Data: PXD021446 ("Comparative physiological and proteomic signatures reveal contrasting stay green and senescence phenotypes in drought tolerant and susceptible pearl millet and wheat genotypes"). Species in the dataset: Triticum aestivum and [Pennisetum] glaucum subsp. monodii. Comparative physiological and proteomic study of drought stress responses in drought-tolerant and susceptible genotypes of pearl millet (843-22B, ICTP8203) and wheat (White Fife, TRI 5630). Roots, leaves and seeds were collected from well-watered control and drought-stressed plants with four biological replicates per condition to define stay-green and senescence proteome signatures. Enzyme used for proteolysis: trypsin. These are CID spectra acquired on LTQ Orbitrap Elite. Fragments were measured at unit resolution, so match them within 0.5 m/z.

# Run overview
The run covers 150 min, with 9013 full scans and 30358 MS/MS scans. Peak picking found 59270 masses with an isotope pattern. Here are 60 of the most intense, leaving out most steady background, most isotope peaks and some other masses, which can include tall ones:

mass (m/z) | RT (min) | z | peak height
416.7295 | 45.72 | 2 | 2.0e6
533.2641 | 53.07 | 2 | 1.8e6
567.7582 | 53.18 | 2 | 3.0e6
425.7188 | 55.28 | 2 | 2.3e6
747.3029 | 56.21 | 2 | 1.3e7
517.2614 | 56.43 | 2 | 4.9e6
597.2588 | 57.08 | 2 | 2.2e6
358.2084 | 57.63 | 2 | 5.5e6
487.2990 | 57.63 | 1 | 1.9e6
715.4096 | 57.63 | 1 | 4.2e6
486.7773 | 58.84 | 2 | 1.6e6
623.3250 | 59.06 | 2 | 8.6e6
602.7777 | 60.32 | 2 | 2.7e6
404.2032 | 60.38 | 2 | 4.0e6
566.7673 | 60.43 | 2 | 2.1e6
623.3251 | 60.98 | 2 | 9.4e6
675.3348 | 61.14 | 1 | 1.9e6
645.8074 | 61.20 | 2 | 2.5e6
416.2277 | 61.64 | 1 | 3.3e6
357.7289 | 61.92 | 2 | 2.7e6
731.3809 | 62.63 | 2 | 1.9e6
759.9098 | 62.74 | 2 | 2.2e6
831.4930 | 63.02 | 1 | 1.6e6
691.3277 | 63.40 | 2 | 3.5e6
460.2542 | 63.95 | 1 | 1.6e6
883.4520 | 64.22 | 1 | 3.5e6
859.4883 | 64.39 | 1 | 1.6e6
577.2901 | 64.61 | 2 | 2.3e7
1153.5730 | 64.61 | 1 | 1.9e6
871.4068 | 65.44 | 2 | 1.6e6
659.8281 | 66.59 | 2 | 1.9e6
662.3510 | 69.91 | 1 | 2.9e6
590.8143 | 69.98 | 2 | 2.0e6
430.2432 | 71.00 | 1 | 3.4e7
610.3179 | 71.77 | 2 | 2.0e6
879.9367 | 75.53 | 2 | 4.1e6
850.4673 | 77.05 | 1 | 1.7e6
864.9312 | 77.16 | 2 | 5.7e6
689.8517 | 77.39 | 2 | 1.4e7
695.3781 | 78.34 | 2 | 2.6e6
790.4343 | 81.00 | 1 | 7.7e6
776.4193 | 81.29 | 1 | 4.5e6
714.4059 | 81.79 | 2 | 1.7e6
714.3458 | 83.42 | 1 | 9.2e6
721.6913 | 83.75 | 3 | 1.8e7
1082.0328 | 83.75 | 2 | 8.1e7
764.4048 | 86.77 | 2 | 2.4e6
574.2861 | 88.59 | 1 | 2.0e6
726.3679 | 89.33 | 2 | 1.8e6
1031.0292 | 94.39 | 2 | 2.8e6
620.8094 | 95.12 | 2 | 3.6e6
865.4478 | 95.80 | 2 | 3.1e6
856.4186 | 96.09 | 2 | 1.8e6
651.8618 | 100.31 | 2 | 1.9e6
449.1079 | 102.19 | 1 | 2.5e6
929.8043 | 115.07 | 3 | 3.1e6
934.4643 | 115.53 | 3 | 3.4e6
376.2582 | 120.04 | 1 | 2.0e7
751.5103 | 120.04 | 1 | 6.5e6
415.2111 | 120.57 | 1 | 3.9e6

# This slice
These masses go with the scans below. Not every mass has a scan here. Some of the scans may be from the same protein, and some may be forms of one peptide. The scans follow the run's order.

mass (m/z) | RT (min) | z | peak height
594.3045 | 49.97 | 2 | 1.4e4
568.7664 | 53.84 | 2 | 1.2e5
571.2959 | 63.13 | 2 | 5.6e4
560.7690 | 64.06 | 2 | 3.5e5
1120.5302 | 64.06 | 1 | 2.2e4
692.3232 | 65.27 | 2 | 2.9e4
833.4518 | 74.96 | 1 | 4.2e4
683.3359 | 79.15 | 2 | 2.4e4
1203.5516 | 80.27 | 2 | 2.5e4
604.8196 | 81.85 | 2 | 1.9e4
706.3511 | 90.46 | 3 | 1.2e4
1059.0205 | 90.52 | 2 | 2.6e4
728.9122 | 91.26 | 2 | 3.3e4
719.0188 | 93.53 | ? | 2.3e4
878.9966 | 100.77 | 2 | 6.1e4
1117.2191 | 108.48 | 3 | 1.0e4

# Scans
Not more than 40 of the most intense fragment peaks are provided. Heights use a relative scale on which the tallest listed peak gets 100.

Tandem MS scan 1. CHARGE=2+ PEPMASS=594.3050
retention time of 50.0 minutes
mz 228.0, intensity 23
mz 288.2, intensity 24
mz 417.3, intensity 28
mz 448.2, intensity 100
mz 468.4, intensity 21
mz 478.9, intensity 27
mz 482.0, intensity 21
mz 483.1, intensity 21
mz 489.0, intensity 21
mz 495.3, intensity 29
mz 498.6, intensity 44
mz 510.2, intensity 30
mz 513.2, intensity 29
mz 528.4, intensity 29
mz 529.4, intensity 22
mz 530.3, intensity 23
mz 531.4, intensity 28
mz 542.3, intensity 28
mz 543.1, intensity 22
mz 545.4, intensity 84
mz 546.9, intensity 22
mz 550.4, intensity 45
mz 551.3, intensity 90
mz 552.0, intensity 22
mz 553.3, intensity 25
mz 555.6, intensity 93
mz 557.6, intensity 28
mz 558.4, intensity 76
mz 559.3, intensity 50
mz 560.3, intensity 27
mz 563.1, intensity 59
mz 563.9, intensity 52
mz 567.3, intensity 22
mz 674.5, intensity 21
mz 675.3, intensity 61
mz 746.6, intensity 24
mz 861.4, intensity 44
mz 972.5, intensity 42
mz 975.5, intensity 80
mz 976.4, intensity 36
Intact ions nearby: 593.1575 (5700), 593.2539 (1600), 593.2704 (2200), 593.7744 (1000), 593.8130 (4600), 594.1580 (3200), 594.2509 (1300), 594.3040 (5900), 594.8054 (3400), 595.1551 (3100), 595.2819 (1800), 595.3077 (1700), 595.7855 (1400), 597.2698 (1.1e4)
Top candidate: VINDAVQSGER (confidence 95%)
Marked peaks:
448.2 → y4+
495.3 → b5-H2O+
513.2 → b5+
675.3 → y6+
861.4 → y8+
975.5 → y9+
976.4 → y9+ isotope

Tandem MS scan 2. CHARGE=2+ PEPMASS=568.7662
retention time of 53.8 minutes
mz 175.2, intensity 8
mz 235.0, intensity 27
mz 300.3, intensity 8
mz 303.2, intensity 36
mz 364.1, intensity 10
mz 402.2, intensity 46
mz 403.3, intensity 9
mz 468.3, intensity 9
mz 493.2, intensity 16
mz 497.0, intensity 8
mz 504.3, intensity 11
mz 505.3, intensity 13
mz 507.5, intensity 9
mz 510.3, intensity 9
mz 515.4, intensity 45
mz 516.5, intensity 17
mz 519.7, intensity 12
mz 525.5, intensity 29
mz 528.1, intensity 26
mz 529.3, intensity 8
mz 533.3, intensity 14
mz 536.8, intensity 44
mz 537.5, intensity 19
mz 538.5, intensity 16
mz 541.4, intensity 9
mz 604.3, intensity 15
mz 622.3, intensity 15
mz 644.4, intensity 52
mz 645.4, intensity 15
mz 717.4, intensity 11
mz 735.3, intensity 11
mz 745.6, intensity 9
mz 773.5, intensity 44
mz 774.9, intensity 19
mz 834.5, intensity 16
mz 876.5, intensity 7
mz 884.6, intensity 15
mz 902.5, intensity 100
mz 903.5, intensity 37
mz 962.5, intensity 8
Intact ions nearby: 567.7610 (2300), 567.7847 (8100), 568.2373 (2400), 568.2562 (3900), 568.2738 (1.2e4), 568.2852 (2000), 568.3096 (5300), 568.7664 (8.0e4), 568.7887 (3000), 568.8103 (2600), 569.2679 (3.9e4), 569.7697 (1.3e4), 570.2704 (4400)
Top candidate: SM[Oxidation]EEELVQR (confidence 99%)
Marked peaks:
175.2 → y1+
235.0 → b2+
303.2 → y2+
364.1 → b3+
402.2 → y3+
403.3 → y3+ isotope
493.2 → b4+
515.4 → y4+
516.5 → y4+ isotope
525.5 → y8++
604.3 → b5-H2O+
622.3 → b5+
644.4 → y5+
645.4 → y5+ isotope
717.4 → b6-H2O+
735.3 → b6+
773.5 → y6+
834.5 → b7+
902.5 → y7+
903.5 → y7+ isotope
962.5 → b8+

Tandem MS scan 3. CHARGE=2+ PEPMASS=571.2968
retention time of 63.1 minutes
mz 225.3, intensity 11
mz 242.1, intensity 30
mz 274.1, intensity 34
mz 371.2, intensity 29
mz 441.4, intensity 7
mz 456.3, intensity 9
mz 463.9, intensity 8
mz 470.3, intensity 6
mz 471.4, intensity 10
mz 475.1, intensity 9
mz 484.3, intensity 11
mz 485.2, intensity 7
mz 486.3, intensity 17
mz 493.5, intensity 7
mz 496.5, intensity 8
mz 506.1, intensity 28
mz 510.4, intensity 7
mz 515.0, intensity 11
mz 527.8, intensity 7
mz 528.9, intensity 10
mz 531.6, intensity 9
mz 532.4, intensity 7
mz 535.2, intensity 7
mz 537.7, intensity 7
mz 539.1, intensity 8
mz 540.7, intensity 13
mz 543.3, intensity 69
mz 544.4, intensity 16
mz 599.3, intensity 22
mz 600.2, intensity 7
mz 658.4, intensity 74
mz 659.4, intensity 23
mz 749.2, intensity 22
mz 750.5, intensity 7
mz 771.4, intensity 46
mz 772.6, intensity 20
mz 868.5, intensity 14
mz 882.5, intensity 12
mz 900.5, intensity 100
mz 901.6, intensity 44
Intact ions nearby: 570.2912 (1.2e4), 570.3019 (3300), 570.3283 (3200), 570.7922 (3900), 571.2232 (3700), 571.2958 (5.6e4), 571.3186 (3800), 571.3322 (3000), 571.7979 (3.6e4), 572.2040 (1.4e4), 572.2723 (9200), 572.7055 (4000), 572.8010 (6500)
Top candidate: LQELDGPDVR (confidence 99%)
Marked peaks:
225.3 → b2-NH3+
242.1 → b2+
274.1 → y2+
371.2 → b3+
456.3 → a4+
484.3 → b4+
486.3 → y4+
515.0 → y9++
543.3 → y5+
544.4 → y5+ isotope
599.3 → b5+
600.2 → b5+ isotope
658.4 → y6+
659.4 → y6+ isotope
771.4 → y7+
772.6 → y7+ isotope
868.5 → b8+
882.5 → y8-H2O+
900.5 → y8+
901.6 → y8+ isotope

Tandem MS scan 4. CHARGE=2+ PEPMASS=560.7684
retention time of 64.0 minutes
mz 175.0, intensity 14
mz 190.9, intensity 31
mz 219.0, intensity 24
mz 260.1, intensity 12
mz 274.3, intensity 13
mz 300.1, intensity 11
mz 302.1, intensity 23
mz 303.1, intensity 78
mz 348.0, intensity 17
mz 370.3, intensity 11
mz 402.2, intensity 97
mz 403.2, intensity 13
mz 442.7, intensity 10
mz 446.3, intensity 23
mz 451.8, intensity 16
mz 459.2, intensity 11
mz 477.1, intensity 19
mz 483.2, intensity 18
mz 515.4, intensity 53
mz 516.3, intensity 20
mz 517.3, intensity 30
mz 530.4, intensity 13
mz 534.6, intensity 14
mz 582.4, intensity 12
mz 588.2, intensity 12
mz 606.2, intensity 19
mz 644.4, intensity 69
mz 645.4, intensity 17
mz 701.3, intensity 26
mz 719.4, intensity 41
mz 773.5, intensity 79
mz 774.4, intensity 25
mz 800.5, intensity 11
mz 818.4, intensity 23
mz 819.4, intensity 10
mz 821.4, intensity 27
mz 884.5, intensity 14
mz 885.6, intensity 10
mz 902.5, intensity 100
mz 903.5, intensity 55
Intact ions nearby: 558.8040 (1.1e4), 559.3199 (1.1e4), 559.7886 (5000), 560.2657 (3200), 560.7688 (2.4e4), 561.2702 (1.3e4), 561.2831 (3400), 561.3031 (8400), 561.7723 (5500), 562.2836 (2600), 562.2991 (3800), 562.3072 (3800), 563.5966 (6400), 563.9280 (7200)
Compared with scan 2, the neutral mass is about 16.00 Da lighter. Recurring here: scan 2's y1+, y2+, y3+, y4+, y5+, y6+ and y7+. Shifted by that mass: that scan's b2+ to 219.0, b3+ to 348.0, b4+ to 477.1, b5+ to 606.2, b6+ to 719.4.
Top candidate: SMEEELVQR (confidence 99%)
Marked peaks:
175.0 → y1+
190.9 → a2+
219.0 → b2+
303.1 → y2+
348.0 → b3+
402.2 → y3+
403.2 → y3+ isotope
451.8 → y7++
459.2 → b4-H2O+
477.1 → b4+
515.4 → y4+
516.3 → y4+ isotope
517.3 → y8++
588.2 → b5-H2O+
606.2 → b5+
644.4 → y5+
645.4 → y5+ isotope
701.3 → b6-H2O+
719.4 → b6+
773.5 → y6+
774.4 → y6+ isotope
800.5 → b7-H2O+
818.4 → b7+
819.4 → b7+ isotope
884.5 → y7-H2O+
885.6 → y7-H2O+ isotope
902.5 → y7+
903.5 → y7+ isotope

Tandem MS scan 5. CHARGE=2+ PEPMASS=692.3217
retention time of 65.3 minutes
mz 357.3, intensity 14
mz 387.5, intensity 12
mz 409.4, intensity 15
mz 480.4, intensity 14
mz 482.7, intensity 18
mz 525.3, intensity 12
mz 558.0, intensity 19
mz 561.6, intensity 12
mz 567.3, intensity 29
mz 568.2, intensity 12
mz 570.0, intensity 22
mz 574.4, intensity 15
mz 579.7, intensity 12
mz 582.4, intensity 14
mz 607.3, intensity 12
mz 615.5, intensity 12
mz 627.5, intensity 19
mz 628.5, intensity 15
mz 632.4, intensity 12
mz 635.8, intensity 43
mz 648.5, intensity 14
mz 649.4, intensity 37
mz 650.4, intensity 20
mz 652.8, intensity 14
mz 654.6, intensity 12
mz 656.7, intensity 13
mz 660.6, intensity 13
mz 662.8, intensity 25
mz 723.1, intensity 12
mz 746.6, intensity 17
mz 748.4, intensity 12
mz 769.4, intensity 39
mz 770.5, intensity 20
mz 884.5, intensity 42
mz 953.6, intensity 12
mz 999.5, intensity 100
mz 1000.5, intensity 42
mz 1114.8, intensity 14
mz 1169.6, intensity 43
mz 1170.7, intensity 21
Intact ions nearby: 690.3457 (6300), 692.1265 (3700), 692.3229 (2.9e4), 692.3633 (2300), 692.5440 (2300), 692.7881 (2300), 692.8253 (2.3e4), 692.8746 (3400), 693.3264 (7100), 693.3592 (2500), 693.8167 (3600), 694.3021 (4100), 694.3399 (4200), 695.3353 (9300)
Top candidate: ITGIDDSDSAYAR (confidence 99%)
Marked peaks:
357.3 → a4+
409.4 → y3+
480.4 → y4+
567.3 → y5+
568.2 → y5+ isotope
615.5 → b6+
635.8 → y12++
769.4 → y7+
770.5 → y7+ isotope
884.5 → y8+
999.5 → y9+
1000.5 → y9+ isotope
1169.6 → y11+
1170.7 → y11+ isotope

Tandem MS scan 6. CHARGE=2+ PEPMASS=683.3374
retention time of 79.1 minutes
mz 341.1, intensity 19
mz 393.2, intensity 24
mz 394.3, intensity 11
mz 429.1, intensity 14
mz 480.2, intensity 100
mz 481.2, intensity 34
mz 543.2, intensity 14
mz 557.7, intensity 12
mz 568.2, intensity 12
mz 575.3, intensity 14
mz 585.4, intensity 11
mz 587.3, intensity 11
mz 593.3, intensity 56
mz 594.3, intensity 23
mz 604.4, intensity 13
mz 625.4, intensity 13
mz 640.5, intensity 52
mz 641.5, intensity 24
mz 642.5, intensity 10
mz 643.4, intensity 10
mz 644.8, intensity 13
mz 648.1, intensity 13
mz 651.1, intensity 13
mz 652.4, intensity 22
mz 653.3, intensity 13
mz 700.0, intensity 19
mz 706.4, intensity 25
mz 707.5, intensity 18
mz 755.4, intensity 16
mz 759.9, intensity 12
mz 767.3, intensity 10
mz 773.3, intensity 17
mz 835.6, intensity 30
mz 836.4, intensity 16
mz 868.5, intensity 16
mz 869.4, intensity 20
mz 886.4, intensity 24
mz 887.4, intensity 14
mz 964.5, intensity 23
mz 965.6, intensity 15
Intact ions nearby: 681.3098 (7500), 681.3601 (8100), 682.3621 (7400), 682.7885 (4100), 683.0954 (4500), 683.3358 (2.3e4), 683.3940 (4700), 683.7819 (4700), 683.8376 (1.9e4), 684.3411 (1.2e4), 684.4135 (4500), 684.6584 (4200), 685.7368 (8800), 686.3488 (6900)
Top candidate: GTNEEELISFAR (confidence 99%)
Marked peaks:
393.2 → y3+
480.2 → y4+
481.2 → y4+ isotope
575.3 → y5-H2O+
593.3 → y5+
594.3 → y5+ isotope
604.4 → y10++
706.4 → y6+
773.3 → b7+
835.6 → y7+
836.4 → y7+ isotope
868.5 → b8-H2O+
869.4 → b8-NH3+
886.4 → b8+
887.4 → b8+ isotope
964.5 → y8+
965.6 → y8+ isotope

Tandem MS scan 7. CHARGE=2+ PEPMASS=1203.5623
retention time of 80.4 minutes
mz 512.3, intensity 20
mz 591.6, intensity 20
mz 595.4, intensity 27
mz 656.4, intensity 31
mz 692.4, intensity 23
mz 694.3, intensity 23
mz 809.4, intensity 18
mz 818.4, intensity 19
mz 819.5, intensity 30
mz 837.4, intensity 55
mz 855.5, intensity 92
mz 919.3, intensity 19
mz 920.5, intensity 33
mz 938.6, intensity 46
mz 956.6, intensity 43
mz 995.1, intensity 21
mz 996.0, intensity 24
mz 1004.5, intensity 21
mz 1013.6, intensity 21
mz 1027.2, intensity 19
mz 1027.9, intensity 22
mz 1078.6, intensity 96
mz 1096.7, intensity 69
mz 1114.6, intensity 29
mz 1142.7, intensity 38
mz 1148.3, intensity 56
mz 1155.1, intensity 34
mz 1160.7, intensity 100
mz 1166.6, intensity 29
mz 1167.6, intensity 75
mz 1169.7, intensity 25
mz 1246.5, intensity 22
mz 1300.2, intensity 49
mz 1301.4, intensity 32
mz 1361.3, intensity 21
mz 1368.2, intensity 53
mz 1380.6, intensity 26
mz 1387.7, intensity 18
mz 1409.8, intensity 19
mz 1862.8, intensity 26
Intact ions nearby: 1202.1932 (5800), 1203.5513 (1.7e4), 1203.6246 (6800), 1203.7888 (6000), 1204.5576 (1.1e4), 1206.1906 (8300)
Top candidate: not identified

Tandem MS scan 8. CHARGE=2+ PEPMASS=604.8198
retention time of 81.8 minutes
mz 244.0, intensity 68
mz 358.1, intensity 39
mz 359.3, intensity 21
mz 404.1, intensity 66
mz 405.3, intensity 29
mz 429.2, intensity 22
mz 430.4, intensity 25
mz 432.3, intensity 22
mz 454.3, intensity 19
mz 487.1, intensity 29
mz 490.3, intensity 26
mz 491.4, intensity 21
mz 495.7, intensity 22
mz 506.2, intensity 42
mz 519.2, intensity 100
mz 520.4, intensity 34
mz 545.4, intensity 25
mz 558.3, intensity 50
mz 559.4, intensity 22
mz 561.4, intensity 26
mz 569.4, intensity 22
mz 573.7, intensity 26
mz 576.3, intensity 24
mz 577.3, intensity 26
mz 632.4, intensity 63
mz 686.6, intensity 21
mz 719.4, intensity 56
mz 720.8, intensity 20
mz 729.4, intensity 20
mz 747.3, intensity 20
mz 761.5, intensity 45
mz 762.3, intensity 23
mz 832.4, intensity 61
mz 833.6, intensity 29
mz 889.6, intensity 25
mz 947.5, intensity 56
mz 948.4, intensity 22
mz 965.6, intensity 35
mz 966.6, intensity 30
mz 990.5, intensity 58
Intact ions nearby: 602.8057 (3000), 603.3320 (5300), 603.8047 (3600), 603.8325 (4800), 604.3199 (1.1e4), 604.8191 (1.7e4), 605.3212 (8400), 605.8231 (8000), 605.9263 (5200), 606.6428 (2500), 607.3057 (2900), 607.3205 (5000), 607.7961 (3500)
Top candidate: FATGINVFDPK (confidence 99%)
Marked peaks:
244.0 → y2+
490.3 → b5+
495.7 → y9++
506.2 → y4+
576.3 → a6+
719.4 → y6+
832.4 → y7+
833.6 → y7+ isotope
889.6 → y8+
947.5 → b9-H2O+
965.6 → b9+
990.5 → y9+

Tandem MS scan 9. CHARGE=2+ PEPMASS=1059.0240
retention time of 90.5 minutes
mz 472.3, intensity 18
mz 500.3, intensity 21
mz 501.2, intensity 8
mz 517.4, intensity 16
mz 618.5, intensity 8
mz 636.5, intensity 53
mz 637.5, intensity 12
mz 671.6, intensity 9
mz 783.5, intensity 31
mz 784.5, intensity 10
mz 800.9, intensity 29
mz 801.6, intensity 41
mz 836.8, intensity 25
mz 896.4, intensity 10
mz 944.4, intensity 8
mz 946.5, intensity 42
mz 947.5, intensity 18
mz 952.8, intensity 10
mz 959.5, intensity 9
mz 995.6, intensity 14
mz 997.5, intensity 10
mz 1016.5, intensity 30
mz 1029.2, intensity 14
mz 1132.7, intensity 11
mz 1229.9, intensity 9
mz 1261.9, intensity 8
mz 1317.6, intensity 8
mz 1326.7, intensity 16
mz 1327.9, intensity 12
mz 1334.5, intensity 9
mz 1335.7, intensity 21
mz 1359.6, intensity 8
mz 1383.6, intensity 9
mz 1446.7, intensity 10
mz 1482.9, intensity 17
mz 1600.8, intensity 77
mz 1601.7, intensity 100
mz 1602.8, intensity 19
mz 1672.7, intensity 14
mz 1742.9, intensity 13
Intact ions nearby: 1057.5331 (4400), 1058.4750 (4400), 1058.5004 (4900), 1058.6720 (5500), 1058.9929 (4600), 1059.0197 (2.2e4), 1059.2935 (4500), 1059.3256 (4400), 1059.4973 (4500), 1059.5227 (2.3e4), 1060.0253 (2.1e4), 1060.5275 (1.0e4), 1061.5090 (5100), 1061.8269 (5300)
Top candidate: FNIAAPGADQSVYFPYTQK (confidence 90%)
Marked peaks:
500.3 → b5-NH3+
501.2 → b5-NH3+ isotope
517.4 → b5+
618.5 → y5-H2O+
636.5 → y5+
637.5 → y5+ isotope
671.6 → b7+
783.5 → y6+
784.5 → y6+ isotope
800.9 → y14++
836.8 → y15++
946.5 → y7+
947.5 → y7+ isotope
1132.7 → y9+
1317.6 → b13-NH3+
1446.7 → y12+
1600.8 → y14+
1742.9 → y16+

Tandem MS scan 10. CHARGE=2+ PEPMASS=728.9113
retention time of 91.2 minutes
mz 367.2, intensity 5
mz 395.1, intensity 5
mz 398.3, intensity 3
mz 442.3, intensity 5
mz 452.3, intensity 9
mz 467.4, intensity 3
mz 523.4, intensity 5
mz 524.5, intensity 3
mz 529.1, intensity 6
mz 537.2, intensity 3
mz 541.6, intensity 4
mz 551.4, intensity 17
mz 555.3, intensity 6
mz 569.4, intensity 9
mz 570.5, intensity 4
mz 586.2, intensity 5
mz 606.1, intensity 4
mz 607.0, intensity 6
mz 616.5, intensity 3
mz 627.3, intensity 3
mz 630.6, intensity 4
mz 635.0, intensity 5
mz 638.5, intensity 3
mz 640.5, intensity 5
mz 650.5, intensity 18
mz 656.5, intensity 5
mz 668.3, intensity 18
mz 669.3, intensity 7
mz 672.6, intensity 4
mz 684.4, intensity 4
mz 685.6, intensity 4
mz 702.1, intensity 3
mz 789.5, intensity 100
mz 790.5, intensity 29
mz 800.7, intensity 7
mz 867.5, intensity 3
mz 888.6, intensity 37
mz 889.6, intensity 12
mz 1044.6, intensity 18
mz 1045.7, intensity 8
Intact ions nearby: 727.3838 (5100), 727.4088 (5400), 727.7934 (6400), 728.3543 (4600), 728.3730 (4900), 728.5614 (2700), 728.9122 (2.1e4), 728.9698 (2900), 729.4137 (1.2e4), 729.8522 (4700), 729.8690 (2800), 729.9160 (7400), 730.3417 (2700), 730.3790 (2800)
Top candidate: ELGIGVVPYSPLGR (confidence 90%)
Marked peaks:
452.3 → b5-H2O+
551.4 → b6-H2O+
569.4 → b6+
570.5 → b6+ isotope
650.5 → b7-H2O+
668.3 → b7+
669.3 → b7+ isotope
789.5 → y7+
790.5 → y7+ isotope
888.6 → y8+
889.6 → y8+ isotope
1044.6 → y10+
1045.7 → y10+ isotope

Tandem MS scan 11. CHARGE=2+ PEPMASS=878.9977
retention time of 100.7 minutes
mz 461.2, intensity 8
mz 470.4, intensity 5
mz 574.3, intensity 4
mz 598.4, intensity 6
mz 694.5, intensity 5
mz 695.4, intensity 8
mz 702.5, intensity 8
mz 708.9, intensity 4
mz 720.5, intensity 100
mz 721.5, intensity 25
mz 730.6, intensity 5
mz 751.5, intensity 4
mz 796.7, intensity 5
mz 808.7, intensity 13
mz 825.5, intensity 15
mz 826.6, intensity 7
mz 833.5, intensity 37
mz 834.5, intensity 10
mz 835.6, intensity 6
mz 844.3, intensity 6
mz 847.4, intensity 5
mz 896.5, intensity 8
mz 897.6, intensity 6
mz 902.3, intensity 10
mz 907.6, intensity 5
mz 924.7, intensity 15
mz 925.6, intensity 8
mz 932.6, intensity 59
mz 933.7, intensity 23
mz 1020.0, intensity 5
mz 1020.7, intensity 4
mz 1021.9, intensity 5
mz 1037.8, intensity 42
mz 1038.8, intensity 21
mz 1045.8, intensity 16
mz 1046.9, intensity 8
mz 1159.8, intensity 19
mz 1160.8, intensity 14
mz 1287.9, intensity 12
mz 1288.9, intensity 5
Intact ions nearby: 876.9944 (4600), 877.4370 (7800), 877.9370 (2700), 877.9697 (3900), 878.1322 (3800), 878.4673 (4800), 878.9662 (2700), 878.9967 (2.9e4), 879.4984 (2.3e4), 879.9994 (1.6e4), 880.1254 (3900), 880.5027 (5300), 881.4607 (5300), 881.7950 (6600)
Top candidate: VGEALQNIVIPTFDIK (confidence 90%)
Marked peaks:
470.4 → b5+
598.4 → b6+
694.5 → b7-H2O+
695.4 → b7-NH3+
702.5 → y6-H2O+
720.5 → y6+
721.5 → y6+ isotope
825.5 → b8+
826.6 → b8+ isotope
833.5 → y7+
834.5 → y7+ isotope
907.6 → b9-NH3+
924.7 → b9+
925.6 → b9+ isotope
932.6 → y8+
933.7 → y8+ isotope
1020.7 → b10-NH3+
1037.8 → b10+
1038.8 → b10+ isotope
1045.8 → y9+
1046.9 → y9+ isotope
1159.8 → y10+
1160.8 → y10+ isotope
1287.9 → y11+
1288.9 → y11+ isotope

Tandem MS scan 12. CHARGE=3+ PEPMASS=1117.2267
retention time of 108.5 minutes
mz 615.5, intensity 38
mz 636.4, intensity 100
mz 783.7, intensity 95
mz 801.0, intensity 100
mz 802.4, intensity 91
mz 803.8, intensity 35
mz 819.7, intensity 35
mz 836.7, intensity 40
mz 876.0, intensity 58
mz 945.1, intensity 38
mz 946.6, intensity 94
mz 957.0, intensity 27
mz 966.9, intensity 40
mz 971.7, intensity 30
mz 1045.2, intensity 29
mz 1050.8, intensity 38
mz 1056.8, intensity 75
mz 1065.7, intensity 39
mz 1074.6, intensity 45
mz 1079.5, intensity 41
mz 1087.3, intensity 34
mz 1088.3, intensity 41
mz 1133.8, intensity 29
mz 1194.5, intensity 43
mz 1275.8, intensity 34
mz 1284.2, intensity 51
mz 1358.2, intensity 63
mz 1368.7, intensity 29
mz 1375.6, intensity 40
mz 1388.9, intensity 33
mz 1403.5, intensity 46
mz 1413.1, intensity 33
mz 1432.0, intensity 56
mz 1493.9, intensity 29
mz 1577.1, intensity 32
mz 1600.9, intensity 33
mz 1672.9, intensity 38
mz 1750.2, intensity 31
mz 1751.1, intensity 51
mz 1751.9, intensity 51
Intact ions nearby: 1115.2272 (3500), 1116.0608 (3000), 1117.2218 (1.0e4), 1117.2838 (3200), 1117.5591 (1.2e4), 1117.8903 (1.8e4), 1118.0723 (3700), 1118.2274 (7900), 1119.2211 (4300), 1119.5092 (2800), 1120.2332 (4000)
Top candidate: FATGINVFDPK[Carbamyl]FNIAAPGADQSVYFPYTQK (confidence 35%) / other (confidence 65%)
Marked peaks:
636.4 → y5+
783.7 → y6+
801.0 → y14++
836.7 → y15++
946.6 → y7+
1284.2 → b24++
1358.2 → b25++
1375.6 → y11+
1600.9 → y14+

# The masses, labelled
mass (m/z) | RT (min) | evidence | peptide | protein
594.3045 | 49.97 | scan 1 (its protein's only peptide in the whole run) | VINDAVQSGER | Amidase domain-containing protein (A0A9R1DI06) (rests on one peptide)
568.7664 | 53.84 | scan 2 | SM[Oxidation]EEELVQR | Sucrose synthase (A0A3B6U0I3)
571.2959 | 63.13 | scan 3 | LQELDGPDVR | Patatin (A0A9R1GYD4)
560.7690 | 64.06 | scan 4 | SMEEELVQR | Sucrose synthase (A0A3B6U0I3)
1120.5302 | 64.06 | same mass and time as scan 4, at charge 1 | SMEEELVQR | Sucrose synthase (A0A3B6U0I3)
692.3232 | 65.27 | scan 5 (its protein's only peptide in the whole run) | ITGIDDSDSAYAR | Uncharacterized protein (A0A3B6IUD8) (rests on one peptide)
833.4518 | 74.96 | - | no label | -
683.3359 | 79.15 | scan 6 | GTNEEELISFAR | Patatin (A0A9R1GYD4)
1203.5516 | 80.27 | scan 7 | no label | -
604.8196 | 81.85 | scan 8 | FATGINVFDPK | Sucrose synthase (A0A3B6U0I3)
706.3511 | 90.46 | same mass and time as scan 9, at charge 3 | FNIAAPGADQSVYFPYTQK | Sucrose synthase (A0A3B6U0I3)
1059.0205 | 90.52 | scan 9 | FNIAAPGADQSVYFPYTQK | Sucrose synthase (A0A3B6U0I3)
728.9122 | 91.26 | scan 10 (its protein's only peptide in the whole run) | ELGIGVVPYSPLGR | NADP-dependent oxidoreductase domain-containing protein (A0A9R1LTH6) (rests on one peptide)
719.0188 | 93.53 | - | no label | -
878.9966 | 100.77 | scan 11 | VGEALQNIVIPTFDIK | Patatin (A0A9R1GYD4)
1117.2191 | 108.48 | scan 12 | FATGINVFDPK[Carbamyl]FNIAAPGADQSVYFPYTQK (only a guess) | Sucrose synthase (A0A3B6U0I3), if the peptide is right

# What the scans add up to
- Scans 2, 4, 8 and 9: 3 peptides of Sucrose synthase (LOC123167316, A0A3B6U0I3, Triticum aestivum). These scans cover residues 316-324 and 513-542 of its 861 residues. Scan 12 may belong here too.
- Scans 3, 6 and 11: 3 peptides of Patatin (CFC21_062908, A0A9R1GYD4, Triticum aestivum). These scans cover residues 76-85, 171-186 and 403-414 of its 433 residues.